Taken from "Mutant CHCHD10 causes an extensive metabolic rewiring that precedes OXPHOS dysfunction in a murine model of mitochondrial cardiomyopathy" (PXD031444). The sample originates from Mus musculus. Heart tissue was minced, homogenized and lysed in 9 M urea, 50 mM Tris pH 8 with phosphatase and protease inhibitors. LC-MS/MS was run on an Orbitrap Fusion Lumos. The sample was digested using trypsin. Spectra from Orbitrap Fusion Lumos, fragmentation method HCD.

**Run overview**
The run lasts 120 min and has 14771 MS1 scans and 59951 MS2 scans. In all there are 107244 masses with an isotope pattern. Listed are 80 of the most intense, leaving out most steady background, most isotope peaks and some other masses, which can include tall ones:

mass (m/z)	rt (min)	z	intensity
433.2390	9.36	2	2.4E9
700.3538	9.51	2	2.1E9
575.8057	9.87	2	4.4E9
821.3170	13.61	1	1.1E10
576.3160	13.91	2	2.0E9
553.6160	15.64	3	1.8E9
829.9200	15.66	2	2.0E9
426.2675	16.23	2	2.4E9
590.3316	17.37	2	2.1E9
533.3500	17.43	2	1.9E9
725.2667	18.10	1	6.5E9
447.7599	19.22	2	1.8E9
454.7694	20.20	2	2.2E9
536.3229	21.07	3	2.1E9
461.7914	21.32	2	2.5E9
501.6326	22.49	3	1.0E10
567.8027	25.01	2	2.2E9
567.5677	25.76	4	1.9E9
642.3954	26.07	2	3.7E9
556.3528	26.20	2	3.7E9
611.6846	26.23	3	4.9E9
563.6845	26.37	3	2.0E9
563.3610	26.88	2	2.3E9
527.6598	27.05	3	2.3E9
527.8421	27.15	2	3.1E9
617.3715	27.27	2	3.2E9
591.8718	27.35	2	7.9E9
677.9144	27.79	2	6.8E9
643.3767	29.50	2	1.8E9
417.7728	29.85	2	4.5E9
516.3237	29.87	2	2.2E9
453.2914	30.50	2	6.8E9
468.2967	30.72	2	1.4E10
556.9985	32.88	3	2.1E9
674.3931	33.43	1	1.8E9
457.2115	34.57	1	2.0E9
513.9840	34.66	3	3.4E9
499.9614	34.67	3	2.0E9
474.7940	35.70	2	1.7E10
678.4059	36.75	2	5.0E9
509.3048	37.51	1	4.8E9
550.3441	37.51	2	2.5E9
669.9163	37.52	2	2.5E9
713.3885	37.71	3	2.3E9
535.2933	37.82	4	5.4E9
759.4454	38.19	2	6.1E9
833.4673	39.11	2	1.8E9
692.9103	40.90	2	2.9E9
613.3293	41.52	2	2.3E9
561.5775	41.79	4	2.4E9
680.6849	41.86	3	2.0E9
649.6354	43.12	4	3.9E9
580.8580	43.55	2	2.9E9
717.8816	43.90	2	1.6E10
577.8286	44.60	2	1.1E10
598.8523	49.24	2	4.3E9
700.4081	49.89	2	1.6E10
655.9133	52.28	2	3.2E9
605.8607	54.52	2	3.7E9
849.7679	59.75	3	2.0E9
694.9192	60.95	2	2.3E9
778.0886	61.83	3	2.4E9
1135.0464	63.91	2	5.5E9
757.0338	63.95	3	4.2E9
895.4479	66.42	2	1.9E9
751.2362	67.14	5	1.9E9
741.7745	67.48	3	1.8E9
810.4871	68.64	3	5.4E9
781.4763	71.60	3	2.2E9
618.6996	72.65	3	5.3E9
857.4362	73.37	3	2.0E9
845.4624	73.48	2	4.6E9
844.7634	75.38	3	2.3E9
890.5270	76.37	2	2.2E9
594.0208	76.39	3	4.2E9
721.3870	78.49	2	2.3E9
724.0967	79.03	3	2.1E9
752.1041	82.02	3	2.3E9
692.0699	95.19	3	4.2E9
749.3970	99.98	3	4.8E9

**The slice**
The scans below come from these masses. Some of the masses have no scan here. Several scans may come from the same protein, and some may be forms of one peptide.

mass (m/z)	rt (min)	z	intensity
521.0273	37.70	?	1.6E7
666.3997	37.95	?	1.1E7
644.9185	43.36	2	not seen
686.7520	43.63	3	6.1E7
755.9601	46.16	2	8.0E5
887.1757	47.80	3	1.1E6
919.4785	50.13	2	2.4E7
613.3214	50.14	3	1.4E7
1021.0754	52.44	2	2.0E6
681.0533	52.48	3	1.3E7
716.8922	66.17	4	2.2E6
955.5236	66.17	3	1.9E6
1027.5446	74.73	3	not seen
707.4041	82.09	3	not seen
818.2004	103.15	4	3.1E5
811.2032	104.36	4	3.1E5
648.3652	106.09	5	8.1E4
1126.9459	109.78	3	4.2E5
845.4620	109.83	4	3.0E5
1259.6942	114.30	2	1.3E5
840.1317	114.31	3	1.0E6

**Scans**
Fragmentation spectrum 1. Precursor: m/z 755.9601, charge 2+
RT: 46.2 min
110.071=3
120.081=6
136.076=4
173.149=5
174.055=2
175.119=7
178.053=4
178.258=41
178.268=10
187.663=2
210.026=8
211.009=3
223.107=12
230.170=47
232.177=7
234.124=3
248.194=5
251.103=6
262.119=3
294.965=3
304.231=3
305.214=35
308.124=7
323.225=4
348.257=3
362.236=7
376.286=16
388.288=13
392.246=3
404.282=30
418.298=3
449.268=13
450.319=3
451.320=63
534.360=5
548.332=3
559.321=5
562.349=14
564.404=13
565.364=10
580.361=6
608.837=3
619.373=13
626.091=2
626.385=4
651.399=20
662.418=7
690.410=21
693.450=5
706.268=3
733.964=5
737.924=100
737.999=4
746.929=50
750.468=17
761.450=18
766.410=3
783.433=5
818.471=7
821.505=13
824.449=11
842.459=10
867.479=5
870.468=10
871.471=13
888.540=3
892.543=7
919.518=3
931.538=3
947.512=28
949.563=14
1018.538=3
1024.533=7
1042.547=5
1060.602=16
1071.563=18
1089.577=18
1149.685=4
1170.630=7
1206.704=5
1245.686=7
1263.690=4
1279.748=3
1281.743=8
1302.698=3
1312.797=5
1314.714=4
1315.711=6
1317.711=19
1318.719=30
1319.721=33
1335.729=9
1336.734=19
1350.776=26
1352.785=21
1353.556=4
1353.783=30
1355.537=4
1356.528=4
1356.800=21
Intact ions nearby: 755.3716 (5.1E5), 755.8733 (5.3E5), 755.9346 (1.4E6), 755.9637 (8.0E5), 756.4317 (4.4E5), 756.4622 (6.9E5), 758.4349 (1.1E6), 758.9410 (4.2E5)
Top hit: [TMTpro]-GSLGAAGELK[TMTpro], 0.99
Protein: AHNAK nucleoprotein (Ahnak, E9Q616)
Ion assignments: y1 = 451.320; y2 = 564.404; y3 = 693.450; y4 = 750.468; y5 = 821.505; y6 = 892.543; y7 = 949.563; y9 = 1149.685; b1 = 362.236; b2 = 449.268; b3 = 562.349; b4 = 619.373; b5 = 690.410; b6 = 761.450; b7 = 818.471; b8 = 947.512; b9 = 1060.602; a3 = 534.360; a5 = 662.418; a8 = 919.518; tag ion = 305.214

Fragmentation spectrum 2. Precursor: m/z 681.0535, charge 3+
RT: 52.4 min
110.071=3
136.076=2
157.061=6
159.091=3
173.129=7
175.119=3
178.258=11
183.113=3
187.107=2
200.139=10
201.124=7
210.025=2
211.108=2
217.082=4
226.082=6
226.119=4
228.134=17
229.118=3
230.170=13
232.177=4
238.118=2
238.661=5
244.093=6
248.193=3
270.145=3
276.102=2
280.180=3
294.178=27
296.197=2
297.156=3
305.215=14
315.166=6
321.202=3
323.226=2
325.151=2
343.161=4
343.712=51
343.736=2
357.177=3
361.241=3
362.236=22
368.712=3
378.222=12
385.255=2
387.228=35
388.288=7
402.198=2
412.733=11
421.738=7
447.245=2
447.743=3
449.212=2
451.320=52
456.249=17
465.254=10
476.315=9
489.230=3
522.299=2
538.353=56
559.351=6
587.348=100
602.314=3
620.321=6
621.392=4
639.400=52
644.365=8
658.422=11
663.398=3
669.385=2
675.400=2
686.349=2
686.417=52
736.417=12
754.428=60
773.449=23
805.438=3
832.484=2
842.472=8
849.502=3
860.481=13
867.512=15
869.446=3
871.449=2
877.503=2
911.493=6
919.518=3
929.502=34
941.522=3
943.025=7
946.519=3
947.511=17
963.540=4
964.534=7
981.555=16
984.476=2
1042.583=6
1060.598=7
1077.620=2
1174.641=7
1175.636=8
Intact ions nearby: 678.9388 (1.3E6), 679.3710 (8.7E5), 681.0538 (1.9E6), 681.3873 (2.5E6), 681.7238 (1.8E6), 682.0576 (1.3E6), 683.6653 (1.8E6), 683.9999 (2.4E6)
Top hit: [TMTpro]-GPQVSSSLNLDTSK[TMTpro], 0.99
Protein: AHNAK nucleoprotein (Ahnak, E9Q616)
Ion assignments: y1 = 451.320; y2 = 538.353; y3 = 639.400; y4 = 754.428; y5 = 867.512; y6 = 981.555; b1 = 362.236; b3 = 587.348; b4 = 686.417; b5 = 773.449; b6 = 860.481; b7 = 947.511; b8 = 1060.598; b9 = 1174.641; y3-H2O = 621.392; y4-H2O = 736.417; y4-H2O^2 = 368.712; y5-H2O = 849.502; y6-H2O = 963.540; y6-NH3 = 964.534; y7-NH3 = 1077.620; b4-NH3 = 669.385; b6-H2O = 842.472; b7-H2O = 929.502; b8-H2O = 1042.583; a3 = 559.351; a4 = 658.422; a6 = 832.484; a7 = 919.518; int(SL-CO) = 173.129; int(SL-H2O) = 183.113; int(VS) = 187.107; int(QV-CO) = 200.139; int(SL) = 201.124; int(DT) = 217.082; int(PQ) = 226.119; int(QV) = 228.134; int(LD) = 229.118; int(QVS-H2O) = 297.156; int(QVS) = 315.166; int(NLD) = 343.161; int(QVSS) = 402.198; int(LNLD) = 456.249; tag ion = 305.215; b9 M+1 = 1175.636

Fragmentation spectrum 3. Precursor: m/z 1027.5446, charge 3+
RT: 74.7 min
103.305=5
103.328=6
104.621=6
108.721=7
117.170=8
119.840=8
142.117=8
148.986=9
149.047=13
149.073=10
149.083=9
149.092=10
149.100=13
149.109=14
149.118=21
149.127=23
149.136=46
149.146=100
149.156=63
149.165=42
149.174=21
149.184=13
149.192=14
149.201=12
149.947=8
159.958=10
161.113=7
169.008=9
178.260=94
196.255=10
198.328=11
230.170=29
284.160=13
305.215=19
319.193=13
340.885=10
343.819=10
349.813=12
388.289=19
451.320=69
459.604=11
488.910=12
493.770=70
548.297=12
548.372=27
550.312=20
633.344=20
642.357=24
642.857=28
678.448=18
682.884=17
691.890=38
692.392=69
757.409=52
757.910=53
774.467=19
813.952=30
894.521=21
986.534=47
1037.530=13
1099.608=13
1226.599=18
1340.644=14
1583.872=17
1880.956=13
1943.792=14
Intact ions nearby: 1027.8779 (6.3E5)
Top hit: [TMTpro]-GRPNAADLPSVMLLNGDC[Carbamidomethyl]SENLK[TMTpro] at M+1, 0.98
Protein: Clustered mitochondria protein homolog (Cluh, A0A0R4J140)
Ion assignments: y1 = 451.320; y3 = 678.448; y5 = 894.521; y8 = 1226.599; y9 = 1340.644; b7 = 986.534; b7^2 = 493.770; b8^2 = 550.312; b10^2 = 642.357; b11^2 = 691.890; b12^2 = 757.409; b13^2 = 813.952; y6-NH3 = 1037.530; b10-H2O^2 = 633.344; b11-H2O^2 = 682.884; int(PSV) = 284.160; tag ion = 305.215; b10^2 M+1 = 642.857; b11^2 M+1 = 692.392; b12^2 M+1 = 757.910

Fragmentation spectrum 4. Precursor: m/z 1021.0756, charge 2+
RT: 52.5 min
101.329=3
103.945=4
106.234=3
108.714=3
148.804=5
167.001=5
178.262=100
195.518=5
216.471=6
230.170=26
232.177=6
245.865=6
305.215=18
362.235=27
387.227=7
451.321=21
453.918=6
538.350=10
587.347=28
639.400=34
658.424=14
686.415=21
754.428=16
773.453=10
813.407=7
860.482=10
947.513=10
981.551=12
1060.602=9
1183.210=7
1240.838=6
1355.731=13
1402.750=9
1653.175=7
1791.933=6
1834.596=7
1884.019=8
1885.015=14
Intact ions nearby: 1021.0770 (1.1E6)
Same neutral mass as scan 2, at another charge and at about the same time. Shared peaks include that scan's b6, b7, b8, y1, y2, y3, y4 and y6.
Top hit: [TMTpro]-GPQVSSSLNLDTSK[TMTpro], 0.99
Protein: AHNAK nucleoprotein (Ahnak, E9Q616)
Ion assignments: y1 = 451.321; y2 = 538.350; y3 = 639.400; y4 = 754.428; y6 = 981.551; y10 = 1355.731; b1 = 362.235; b3 = 587.347; b4 = 686.415; b5 = 773.453; b6 = 860.482; b7 = 947.513; b8 = 1060.602; b11 = 1402.750; a4 = 658.424; tag ion = 305.215

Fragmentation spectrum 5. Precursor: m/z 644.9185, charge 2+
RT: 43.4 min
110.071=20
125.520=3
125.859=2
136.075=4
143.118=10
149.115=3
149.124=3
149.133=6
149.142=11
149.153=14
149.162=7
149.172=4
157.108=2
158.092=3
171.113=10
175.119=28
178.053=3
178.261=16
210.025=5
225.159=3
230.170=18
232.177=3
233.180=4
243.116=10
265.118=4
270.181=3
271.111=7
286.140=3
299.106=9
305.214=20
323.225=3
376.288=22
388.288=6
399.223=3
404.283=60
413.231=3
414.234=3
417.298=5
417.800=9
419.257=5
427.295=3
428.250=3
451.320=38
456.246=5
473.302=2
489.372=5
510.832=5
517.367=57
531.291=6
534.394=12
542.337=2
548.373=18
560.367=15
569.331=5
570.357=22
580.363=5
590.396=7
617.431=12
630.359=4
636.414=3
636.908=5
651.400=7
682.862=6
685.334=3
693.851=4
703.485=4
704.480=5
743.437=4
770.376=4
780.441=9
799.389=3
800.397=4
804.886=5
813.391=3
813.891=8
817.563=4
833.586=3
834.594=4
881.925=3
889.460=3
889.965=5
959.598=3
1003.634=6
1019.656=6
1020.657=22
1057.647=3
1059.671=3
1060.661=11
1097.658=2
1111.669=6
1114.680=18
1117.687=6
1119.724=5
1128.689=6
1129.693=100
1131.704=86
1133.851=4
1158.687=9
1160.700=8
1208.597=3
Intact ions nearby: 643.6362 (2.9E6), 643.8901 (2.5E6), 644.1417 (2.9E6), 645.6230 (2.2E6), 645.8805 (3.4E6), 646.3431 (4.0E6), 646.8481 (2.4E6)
Top hit: GLVGEIIK[TMTpro]R, 0.35
Protein: Nucleoside diphosphate kinase A (Nme1, P15532) (or a close relative), if the peptide is right
Ion assignments: y1 = 175.119; y4 = 833.586; y4^2 = 417.298; y6 = 1019.656; b2 = 171.113; b3 = 270.181; b5 = 456.246; b6 = 569.331; y1-H2O = 157.108; y1-NH3 = 158.092; y2-NH3 = 590.396; y3-NH3 = 703.485; y5-NH3^2 = 473.302; a2 = 143.118; a5 = 428.250; tag ion = 305.214

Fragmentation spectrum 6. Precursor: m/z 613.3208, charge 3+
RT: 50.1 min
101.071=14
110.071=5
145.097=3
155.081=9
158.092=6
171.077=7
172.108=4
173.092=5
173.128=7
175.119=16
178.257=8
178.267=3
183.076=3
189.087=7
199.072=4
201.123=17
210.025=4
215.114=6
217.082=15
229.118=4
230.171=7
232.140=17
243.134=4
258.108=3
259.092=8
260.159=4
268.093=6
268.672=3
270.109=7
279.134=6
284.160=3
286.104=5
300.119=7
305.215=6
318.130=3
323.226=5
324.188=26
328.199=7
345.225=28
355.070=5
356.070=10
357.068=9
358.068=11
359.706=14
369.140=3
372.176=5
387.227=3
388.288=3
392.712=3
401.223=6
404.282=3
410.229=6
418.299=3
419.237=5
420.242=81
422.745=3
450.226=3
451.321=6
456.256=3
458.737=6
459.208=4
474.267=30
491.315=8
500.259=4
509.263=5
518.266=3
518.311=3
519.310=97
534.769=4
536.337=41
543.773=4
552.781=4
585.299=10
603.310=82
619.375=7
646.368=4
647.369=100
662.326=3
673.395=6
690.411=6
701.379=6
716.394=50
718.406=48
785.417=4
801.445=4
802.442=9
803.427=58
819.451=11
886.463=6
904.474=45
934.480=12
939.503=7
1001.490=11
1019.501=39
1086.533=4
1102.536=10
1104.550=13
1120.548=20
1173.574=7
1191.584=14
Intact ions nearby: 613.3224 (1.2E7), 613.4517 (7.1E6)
Top hit: [TMTpro]-DVQATDTSIEELGR, 0.99
Protein: Stomatin-like protein 2, mitochondrial (Stoml2, Q99JB2)
Ion assignments: y1 = 175.119; y2 = 232.140; y3 = 345.225; y4 = 474.267; y5 = 603.310; y6 = 716.394; y7 = 803.427; y8 = 904.474; y9 = 1019.501; y10 = 1120.548; y11 = 1191.584; b1 = 420.242; b2 = 519.310; b3 = 647.369; b4 = 718.406; b5 = 819.451; b6 = 934.480; y1-NH3 = 158.092; y2-NH3 = 215.114; y3-NH3 = 328.199; y4-H2O = 456.256; y5-H2O = 585.299; y7-H2O = 785.417; y8-H2O = 886.463; y9-H2O = 1001.490; y10-H2O = 1102.536; y11-H2O = 1173.574; b4-NH3 = 701.379; b5-H2O = 801.445; b8-H2O = 1104.550; a2 = 491.315; a3 = 619.375; a4 = 690.411; int(AT-CO) = 145.097; int(AT-H2O) = 155.081; int(TS-H2O) = 171.077; int(AT) = 173.092; int(SI-CO) = 173.128; int(TS) = 189.087; int(TD-H2O) = 199.072; int(SI) = 201.123; int(TD) = 217.082; int(IE) = 243.134; int(EE) = 259.092; int(TDT-H2O) = 300.119; int(TDT) = 318.130; int(IEE) = 372.176; int(SIEE) = 459.208; immonium Q = 101.071; tag ion = 305.215

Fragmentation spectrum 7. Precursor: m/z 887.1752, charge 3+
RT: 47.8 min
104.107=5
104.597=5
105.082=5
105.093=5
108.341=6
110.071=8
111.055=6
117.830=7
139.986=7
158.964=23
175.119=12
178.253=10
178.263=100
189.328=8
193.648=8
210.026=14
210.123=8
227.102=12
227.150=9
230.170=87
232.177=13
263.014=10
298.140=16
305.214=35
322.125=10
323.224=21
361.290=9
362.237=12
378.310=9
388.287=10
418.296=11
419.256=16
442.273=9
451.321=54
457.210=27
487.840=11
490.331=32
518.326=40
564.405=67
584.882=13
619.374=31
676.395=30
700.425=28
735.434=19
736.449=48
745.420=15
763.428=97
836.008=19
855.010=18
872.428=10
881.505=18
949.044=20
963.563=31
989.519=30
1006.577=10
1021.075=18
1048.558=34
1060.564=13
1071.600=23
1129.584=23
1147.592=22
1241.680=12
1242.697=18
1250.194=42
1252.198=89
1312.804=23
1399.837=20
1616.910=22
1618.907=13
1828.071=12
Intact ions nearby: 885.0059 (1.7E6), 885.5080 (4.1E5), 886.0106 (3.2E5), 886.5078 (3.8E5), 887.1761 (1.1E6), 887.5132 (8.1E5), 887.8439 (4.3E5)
Top hit: [TMTpro]-GGVTGSPEASISGSK[TMTpro]GDLK[TMTpro], 0.99
Protein: AHNAK nucleoprotein (Ahnak, E9Q616)
Ion assignments: y1 = 451.321; y2 = 564.405; y4 = 736.449; y5^2 = 584.882; y7 = 1312.804; y8 = 1399.837; y8^2 = 700.425; y11^2 = 836.008; y13^2 = 949.044; y15^2 = 1021.075; y16^2 = 1071.600; b1 = 362.237; b2 = 419.256; b3 = 518.326; b4 = 619.374; b5 = 676.395; b6 = 763.428; b8 = 989.519; b9 = 1060.564; b10 = 1147.592; b17^2 = 1048.558; b6-H2O = 745.420; b10-H2O = 1129.584; a3 = 490.331; a6 = 735.434; p-NH3^3 = 881.505; int(PE) = 227.102; int(PEA) = 298.140; tag ion = 305.214

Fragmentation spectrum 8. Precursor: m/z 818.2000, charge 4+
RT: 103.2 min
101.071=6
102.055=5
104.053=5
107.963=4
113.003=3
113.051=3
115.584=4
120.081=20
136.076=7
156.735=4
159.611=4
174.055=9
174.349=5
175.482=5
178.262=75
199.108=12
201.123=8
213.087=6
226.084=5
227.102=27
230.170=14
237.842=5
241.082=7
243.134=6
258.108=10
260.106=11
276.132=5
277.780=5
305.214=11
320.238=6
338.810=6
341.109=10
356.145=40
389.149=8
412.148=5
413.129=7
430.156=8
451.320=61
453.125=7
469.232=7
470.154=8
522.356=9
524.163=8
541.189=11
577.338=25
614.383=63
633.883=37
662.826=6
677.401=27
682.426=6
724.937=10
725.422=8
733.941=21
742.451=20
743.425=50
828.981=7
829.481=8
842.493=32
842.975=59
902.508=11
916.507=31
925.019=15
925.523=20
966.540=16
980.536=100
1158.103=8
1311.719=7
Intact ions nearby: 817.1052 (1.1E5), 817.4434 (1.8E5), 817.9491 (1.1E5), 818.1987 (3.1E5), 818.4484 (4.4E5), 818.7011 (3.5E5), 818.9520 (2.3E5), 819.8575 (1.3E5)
Top hit: [TMTpro]-SAEK[TMTpro]EISLW[Dioxidation]FQPEELVEYK[TMTpro], 0.90
Protein: Nucleoside diphosphate kinase A (Nme1, P15532)
Ion assignments: y1 = 451.320; y2 = 614.383; y3 = 743.425; y4 = 842.493; b5^2 = 577.338; b6^2 = 633.883; b7^2 = 677.401; b8^2 = 733.941; b9^2 = 842.975; b10^2 = 916.507; b11^2 = 980.536; b14^2 = 1158.103; y3-H2O = 725.422; b8-H2O^2 = 724.937; int(PE-CO) = 199.108; int(IS) = 201.123; int(PE) = 227.102; int(EI) = 243.134; int(FQ) = 276.132; int(PEE) = 356.145; int(PEEL) = 469.232; immonium Q = 101.071; immonium E = 102.055; immonium F = 120.081; immonium Y = 136.076; tag ion = 305.214

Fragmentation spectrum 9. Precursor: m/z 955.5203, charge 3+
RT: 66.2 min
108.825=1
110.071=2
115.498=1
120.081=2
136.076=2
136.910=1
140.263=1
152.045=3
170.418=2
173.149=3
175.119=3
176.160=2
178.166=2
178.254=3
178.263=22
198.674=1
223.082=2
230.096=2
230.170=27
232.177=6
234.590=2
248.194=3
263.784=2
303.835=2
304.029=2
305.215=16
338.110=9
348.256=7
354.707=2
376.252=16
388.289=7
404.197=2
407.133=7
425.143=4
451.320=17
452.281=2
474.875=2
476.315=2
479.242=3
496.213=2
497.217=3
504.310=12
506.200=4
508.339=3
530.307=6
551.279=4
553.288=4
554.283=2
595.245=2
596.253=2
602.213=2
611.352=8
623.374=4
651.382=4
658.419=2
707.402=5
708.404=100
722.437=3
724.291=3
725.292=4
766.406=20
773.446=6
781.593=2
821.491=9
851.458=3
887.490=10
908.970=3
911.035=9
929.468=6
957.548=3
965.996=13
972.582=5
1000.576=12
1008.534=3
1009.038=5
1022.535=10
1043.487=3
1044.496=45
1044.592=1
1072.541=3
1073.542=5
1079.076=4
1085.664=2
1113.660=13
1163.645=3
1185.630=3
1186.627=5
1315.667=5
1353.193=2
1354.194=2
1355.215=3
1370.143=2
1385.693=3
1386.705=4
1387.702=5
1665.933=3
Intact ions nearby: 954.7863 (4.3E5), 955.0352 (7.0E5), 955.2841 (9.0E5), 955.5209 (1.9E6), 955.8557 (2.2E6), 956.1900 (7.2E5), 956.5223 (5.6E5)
Top hit: [TMTpro]-AQFDYDPQK[TMTpro]DNLIPC[Carbamidomethyl]K[TMTpro], 0.99
Protein: 55 kDa erythrocyte membrane protein (Mpp1, P70290)
Ion assignments: y1 = 451.320; y2 = 611.352; y3 = 708.404; y3^2 = 354.707; y4 = 821.491; y7 = 1163.645; y10^2 = 911.035; b1 = 376.252; b2 = 504.310; b3 = 651.382; b4 = 766.406; b5 = 929.468; b6 = 1044.496; b9^2 = 851.458; b10^2 = 908.970; b11^2 = 965.996; b12^2 = 1022.535; b13^2 = 1079.076; a1 = 348.256; a2 = 476.315; int(PQK[TMTpro]) = 658.419; int(DPQK[TMTpro]) = 773.446; int(PQK[TMTpro]DN) = 887.490; int(PQK[TMTpro]DNL) = 1000.576; immonium F = 120.081; immonium Y = 136.076; tag ion = 305.215

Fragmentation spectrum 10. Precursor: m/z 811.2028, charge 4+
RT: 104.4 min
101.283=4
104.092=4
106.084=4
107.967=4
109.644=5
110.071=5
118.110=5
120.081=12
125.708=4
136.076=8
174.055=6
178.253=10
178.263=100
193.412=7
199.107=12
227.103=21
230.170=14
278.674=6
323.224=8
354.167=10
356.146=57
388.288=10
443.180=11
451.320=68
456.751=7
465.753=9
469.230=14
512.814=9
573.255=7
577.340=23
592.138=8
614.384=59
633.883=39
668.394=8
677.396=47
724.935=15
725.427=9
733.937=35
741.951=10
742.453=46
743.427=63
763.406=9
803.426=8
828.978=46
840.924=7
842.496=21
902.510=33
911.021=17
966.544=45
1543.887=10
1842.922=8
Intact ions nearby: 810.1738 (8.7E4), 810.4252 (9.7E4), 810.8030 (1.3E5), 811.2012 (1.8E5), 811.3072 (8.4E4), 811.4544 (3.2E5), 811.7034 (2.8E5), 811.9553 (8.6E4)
Against scan 8, this peptide measures about 27.99 Da lighter. Shared peaks include that scan's b5^2, b6^2, b7^2, b8^2, y1, y2, y3 and y4. Moved by the same mass, divided by the ion's charge: that scan's b9^2 to 828.978, b10^2 to 902.510, b11^2 to 966.544.
Top hit: [TMTpro]-SAEK[TMTpro]EISLW[Trp->Kynurenin]FQPEELVEYK[TMTpro], 0.90
Protein: Nucleoside diphosphate kinase A (Nme1, P15532)
Ion assignments: y1 = 451.320; y2 = 614.384; y3 = 743.427; y4 = 842.496; b4^2 = 512.814; b5^2 = 577.340; b6^2 = 633.883; b7^2 = 677.396; b8^2 = 733.937; b9^2 = 828.978; b10^2 = 902.510; b11^2 = 966.544; b7-H2O^2 = 668.394; b8-H2O^2 = 724.935; int(PE-CO) = 199.107; int(PE) = 227.103; int(PEE) = 356.146; int(PEEL) = 469.230; immonium F = 120.081; immonium Y = 136.076

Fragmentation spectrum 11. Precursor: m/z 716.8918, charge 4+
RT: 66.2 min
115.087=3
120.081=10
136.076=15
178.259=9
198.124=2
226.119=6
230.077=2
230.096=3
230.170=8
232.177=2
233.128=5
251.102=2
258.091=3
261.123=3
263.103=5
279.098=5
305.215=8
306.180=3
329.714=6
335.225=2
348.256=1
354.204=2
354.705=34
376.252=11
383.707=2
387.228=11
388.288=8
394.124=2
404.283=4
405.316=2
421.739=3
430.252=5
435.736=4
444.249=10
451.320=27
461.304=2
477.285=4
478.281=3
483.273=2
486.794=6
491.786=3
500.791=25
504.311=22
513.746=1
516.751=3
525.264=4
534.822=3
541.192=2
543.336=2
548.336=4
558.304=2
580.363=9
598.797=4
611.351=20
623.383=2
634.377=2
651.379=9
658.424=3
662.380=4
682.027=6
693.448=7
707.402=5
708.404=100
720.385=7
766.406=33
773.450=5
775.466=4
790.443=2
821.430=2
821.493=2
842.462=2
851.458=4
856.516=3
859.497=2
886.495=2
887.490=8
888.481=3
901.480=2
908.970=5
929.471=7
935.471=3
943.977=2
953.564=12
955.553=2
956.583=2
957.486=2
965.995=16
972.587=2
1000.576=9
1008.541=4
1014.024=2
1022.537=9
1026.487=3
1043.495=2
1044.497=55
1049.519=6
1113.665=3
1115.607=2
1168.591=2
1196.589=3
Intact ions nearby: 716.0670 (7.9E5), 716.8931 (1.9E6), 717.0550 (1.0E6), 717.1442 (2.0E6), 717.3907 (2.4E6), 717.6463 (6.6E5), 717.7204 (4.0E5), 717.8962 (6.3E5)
The same neutral mass as scan 9, in a different charge state and at about the same time. Recurring here: that scan's b10^2, b11^2, b12^2, y1, y2, y3, y3^2 and y4.
Top hit: [TMTpro]-AQFDYDPQK[TMTpro]DNLIPC[Carbamidomethyl]K[TMTpro], 0.99
Protein: 55 kDa erythrocyte membrane protein (Mpp1, P70290)
Ion assignments: y1 = 451.320; y2 = 611.351; y2^2 = 306.180; y3 = 708.404; y3^2 = 354.705; y4 = 821.493; b1 = 376.252; b2 = 504.311; b3 = 651.379; b4 = 766.406; b5 = 929.471; b6 = 1044.497; b9^2 = 851.458; b10^2 = 908.970; b11^2 = 965.995; b12^2 = 1022.537; b6-H2O = 1026.487; b11-NH3^2 = 957.486; b12-NH3^2 = 1014.024; a1 = 348.256; a3 = 623.383; a5 = 901.480; int(PQ-CO) = 198.124; int(PQ) = 226.119; int(DN) = 230.077; int(PC[Carbamidomethyl]-CO) = 230.096; int(DY-CO) = 251.102; int(PC[Carbamidomethyl]) = 258.091; int(FD) = 263.103; int(DY) = 279.098; int(DYD) = 394.124; int(FDYD) = 541.192; int(PQK[TMTpro]) = 658.424; int(K[TMTpro]DN) = 662.380; int(DPQK[TMTpro]) = 773.450; int(K[TMTpro]DNL) = 775.466; int(QK[TMTpro]DN) = 790.443; int(PQK[TMTpro]DN) = 887.490; int(PQK[TMTpro]DNL) = 1000.576; immonium F = 120.081; immonium Y = 136.076; tag ion = 305.215
Likely also present: [TMTpro]-VGSGDTNNFPYLEK[TMTpro] [z=3] - b2 = 461.304; b3 = 548.336; y2 = 580.363; y3 = 693.448; b5 = 720.385; b6 = 821.430; y4 = 856.516; b7 = 935.471; y5 = 953.564; b8 = 1049.519; b9 = 1196.589

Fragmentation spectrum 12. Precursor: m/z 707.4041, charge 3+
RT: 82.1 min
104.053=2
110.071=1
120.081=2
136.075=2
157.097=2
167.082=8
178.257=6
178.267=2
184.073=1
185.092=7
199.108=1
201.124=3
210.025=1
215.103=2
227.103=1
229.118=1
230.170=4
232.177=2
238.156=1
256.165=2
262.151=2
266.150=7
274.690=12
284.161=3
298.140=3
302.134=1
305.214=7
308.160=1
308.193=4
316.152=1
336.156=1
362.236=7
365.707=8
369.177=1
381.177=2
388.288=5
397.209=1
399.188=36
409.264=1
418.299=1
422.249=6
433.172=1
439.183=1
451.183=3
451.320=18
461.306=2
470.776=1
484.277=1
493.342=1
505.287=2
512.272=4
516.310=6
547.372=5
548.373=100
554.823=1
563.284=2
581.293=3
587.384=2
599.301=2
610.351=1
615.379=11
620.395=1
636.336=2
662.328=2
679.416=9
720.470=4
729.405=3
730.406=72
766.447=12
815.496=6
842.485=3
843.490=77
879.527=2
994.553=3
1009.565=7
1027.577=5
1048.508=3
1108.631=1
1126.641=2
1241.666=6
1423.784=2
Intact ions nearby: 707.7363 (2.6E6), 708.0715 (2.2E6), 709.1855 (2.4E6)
Top hit: [TMTpro]-GPGVDLPSVDLSMPK[TMTpro], 0.99
Protein: AHNAK nucleoprotein (Ahnak, E9Q616)
Ion assignments: y1 = 451.320; y2 = 548.373; y2^2 = 274.690; y3 = 679.416; y4 = 766.447; y5 = 879.527; y6 = 994.553; b1 = 362.236; b3 = 516.310; b4 = 615.379; b5 = 730.406; b6 = 843.490; b8 = 1027.577; b9 = 1126.641; b10 = 1241.666; b8-H2O = 1009.565; b9-H2O = 1108.631; b12-H2O = 1423.784; a4 = 587.384; a6 = 815.496; int(GV) = 157.097; int(PS-H2O) = 167.082; int(PS) = 185.092; int(LS) = 201.124; int(VD) = 215.103; int(DL) = 229.118; int(PSV-H2O) = 266.150; int(PSV) = 284.161; int(DLS-H2O) = 298.140; int(SVD) = 302.134; int(DLS) = 316.152; int(PGVD) = 369.177; int(PSVD) = 399.188; int(PSVDL) = 512.272; int(PSVDLS) = 599.301; immonium M = 104.053; tag ion = 305.214

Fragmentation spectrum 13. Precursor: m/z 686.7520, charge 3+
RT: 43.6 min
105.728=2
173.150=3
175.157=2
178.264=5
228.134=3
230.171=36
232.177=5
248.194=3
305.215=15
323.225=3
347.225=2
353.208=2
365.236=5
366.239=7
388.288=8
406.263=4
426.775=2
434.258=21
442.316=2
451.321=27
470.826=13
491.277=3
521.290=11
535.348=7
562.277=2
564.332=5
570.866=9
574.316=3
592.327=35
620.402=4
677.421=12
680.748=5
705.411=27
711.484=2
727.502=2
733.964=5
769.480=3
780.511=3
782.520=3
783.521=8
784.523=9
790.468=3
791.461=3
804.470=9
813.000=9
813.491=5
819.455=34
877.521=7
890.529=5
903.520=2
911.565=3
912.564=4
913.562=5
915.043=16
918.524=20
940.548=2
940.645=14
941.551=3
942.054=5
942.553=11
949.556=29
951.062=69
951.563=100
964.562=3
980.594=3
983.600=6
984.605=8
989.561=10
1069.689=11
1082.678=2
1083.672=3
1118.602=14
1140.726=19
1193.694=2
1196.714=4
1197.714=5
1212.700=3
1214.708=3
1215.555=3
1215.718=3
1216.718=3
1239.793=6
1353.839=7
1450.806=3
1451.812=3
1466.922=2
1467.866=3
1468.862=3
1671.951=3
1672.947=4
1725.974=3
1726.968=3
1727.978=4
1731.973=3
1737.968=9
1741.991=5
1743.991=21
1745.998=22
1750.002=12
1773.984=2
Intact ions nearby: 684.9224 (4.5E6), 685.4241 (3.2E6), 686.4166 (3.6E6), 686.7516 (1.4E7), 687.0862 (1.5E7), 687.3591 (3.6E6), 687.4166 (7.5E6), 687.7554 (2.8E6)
Top hit: [TMTpro]-ESAINVAEGK[TMTpro]K[TMTpro], 0.99
Protein: Stomatin-like protein 2, mitochondrial (Stoml2, Q99JB2)
Ion assignments: y1 = 451.321; y2^2 = 442.316; y3 = 940.645; y3^2 = 470.826; y4 = 1069.689; y4^2 = 535.348; y5 = 1140.726; y5^2 = 570.866; y6 = 1239.793; y6^2 = 620.402; y7 = 1353.839; y7^2 = 677.421; y8 = 1466.922; y8^2 = 733.964; y9^2 = 769.480; y10^2 = 813.000; b1 = 434.258; b2 = 521.290; b3 = 592.327; b4 = 705.411; b5 = 819.455; b6 = 918.524; b7 = 989.561; b8 = 1118.602; b10^2 = 804.470; b3-H2O = 574.316; a1 = 406.263; a3 = 564.332; a5 = 791.461; a6 = 890.529; p-H2O^3 = 680.748; tag ion = 305.215

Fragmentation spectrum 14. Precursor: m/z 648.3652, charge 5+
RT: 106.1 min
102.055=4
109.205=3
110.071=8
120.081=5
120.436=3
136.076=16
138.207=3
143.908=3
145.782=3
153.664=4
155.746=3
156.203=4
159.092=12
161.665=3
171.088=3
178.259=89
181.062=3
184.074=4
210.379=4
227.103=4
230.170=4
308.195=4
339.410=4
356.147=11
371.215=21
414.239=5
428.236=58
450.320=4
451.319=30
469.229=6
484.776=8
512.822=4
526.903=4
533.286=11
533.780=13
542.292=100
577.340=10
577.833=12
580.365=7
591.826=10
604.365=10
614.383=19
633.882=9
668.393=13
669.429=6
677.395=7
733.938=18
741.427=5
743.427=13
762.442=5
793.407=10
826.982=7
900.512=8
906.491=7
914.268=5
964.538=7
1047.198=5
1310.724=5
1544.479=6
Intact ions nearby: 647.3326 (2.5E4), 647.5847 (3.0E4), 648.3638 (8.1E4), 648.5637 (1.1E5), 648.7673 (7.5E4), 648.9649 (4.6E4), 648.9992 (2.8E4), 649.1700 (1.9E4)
Compared with scan 10, this peptide measures about 3.99 Da lighter. Shared peaks include scan 10's b4^2, b5^2, b6^2, b7^2, b8^2, y1, y2 and y3. Shifted by that mass, divided by the ion's charge: scan 10's b9^2 to 826.982, b10^2 to 900.512, b11^2 to 964.538.
Top hit: [TMTpro]-SAEK[TMTpro]EISLWFQPEELVEYK[TMTpro], 0.99
Protein: Nucleoside diphosphate kinase A (Nme1, P15532)
Ion assignments: y1 = 451.319; y2 = 614.383; y3 = 743.427; y8 = 1310.724; b4^2 = 512.822; b5^2 = 577.340; b6^2 = 633.882; b7^2 = 677.395; b8^2 = 733.938; b9^2 = 826.982; b10^2 = 900.512; b11^2 = 964.538; b7-H2O^2 = 668.393; int(PEE) = 356.147; int(PEEL) = 469.229; immonium E = 102.055; immonium F = 120.081; immonium Y = 136.076; immonium W = 159.092

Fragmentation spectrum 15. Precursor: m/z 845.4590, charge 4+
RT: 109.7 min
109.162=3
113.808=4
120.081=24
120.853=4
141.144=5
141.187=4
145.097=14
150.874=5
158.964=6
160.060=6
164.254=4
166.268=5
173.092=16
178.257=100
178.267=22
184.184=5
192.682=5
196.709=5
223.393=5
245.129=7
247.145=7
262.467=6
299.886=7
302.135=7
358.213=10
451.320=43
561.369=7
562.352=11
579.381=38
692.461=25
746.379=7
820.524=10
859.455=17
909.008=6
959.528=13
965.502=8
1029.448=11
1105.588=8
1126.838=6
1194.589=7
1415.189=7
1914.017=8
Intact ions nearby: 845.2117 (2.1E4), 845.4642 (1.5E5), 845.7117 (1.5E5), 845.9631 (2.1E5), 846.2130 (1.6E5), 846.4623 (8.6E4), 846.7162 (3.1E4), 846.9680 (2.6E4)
Top hit: TAELSPFIVFIAPTDQGTQTEALQQLQK[TMTpro], 0.90
Protein: 55 kDa erythrocyte membrane protein (Mpp1, P70290)
Ion assignments: y1 = 451.320; y2 = 579.381; y3 = 692.461; y4 = 820.524; b2 = 173.092; b3 = 302.135; b7 = 746.379; b8 = 859.455; b10 = 1105.588; y2-H2O = 561.369; y2-NH3 = 562.352; a2 = 145.097; int(PF) = 245.129; int(VF) = 247.145; int(PFI) = 358.213; immonium F = 120.081

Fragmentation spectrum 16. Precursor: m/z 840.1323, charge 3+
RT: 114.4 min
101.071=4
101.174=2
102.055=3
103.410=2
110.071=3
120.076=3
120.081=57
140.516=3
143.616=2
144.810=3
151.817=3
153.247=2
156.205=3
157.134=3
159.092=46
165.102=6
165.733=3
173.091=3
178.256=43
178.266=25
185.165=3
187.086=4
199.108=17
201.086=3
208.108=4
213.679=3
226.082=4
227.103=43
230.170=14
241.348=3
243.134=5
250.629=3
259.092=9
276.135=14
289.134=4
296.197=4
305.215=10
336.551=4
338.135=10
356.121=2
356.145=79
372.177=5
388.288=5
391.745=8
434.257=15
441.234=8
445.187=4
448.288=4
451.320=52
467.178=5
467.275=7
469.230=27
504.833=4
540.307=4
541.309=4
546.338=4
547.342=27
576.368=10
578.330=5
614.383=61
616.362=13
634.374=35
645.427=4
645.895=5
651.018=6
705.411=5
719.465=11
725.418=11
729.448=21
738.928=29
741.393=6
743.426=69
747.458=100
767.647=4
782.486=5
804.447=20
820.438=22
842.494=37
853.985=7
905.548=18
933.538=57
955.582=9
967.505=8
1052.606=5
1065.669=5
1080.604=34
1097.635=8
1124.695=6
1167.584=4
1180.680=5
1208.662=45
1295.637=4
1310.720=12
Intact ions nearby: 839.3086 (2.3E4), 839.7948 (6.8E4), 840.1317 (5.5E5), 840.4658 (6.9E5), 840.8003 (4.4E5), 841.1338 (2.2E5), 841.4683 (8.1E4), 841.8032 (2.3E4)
Compared with scan 14, this peptide measures about 719.41 Da lighter. Recurring here: that scan's y1, y2, y3 and y8.
Top hit: [TMTpro]-EISLWFQPEELVEYK[TMTpro], 0.99
Protein: Nucleoside diphosphate kinase A (Nme1, P15532)
Ion assignments: y1 = 451.320; y2 = 614.383; y3 = 743.426; y4 = 842.494; y5 = 955.582; y8 = 1310.720; b1 = 434.257; b2 = 547.342; b3 = 634.374; b4 = 747.458; b5 = 933.538; b6 = 1080.604; b7 = 1208.662; y3-H2O = 725.418; b3-H2O = 616.362; b4-H2O = 729.448; a4 = 719.465; a5 = 905.548; a6 = 1052.606; int(PE-CO) = 199.108; int(PE) = 227.103; int(EL) = 243.134; int(EE) = 259.092; int(FQ) = 276.135; int(PEE-H2O) = 338.135; int(PEE) = 356.145; int(EEL) = 372.177; int(PEEL) = 469.230; immonium Q = 101.071; immonium E = 102.055; immonium F = 120.081; immonium W = 159.092; tag ion = 305.215

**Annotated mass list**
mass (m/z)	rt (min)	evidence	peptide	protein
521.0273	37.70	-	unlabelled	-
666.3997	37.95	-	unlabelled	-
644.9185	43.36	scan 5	GLVGEIIK[TMTpro]R (only a guess)	Nme1 (or a close relative), if the peptide is right
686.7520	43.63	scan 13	[TMTpro]-ESAINVAEGK[TMTpro]K[TMTpro]	Stoml2
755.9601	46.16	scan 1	[TMTpro]-GSLGAAGELK[TMTpro]	Ahnak
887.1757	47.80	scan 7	[TMTpro]-GGVTGSPEASISGSK[TMTpro]GDLK[TMTpro]	Ahnak
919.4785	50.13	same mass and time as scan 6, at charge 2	[TMTpro]-DVQATDTSIEELGR	Stoml2
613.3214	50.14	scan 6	[TMTpro]-DVQATDTSIEELGR	Stoml2
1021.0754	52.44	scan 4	[TMTpro]-GPQVSSSLNLDTSK[TMTpro]	Ahnak
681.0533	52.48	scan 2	[TMTpro]-GPQVSSSLNLDTSK[TMTpro]	Ahnak
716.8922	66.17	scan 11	[TMTpro]-AQFDYDPQK[TMTpro]DNLIPC[Carbamidomethyl]K[TMTpro]	Mpp1
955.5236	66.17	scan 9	[TMTpro]-AQFDYDPQK[TMTpro]DNLIPC[Carbamidomethyl]K[TMTpro]	Mpp1
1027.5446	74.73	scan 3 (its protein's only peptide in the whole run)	[TMTpro]-GRPNAADLPSVMLLNGDC[Carbamidomethyl]SENLK[TMTpro] at M+1	Cluh (rests on one peptide)
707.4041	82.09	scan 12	[TMTpro]-GPGVDLPSVDLSMPK[TMTpro]	Ahnak
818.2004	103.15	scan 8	[TMTpro]-SAEK[TMTpro]EISLW[Dioxidation]FQPEELVEYK[TMTpro]	Nme1
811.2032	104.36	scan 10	[TMTpro]-SAEK[TMTpro]EISLW[Trp->Kynurenin]FQPEELVEYK[TMTpro]	Nme1
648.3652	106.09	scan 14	[TMTpro]-SAEK[TMTpro]EISLWFQPEELVEYK[TMTpro]	Nme1
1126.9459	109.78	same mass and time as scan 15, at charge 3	TAELSPFIVFIAPTDQGTQTEALQQLQK[TMTpro]	Mpp1
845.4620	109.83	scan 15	TAELSPFIVFIAPTDQGTQTEALQQLQK[TMTpro]	Mpp1
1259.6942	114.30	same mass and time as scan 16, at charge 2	[TMTpro]-EISLWFQPEELVEYK[TMTpro]	Nme1
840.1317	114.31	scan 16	[TMTpro]-EISLWFQPEELVEYK[TMTpro]	Nme1

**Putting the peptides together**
- Scans 1, 2, 4, 7 and 12: 4 peptides of AHNAK nucleoprotein (Ahnak, E9Q616). These scans cover residues 5062-5076, 5243-5252, 5372-5385 and 5499-5517 of its 5656 residues.
- Scans 6 and 13: 2 peptides of Stomatin-like protein 2, mitochondrial (Stoml2, Q99JB2). These scans cover residues 212-222 and 336-349 of its 353 residues.
- Scans 8, 10, 14 and 16: 2 peptides of Nucleoside diphosphate kinase A (Nme1, P15532). These scans cover residues 125-143 of its 152 residues. Scan 5 may belong here too.
- Scans 9, 11 and 15: 2 peptides of 55 kDa erythrocyte membrane protein (Mpp1, P70290). These scans cover residues 165-180 and 390-417 of its 466 residues.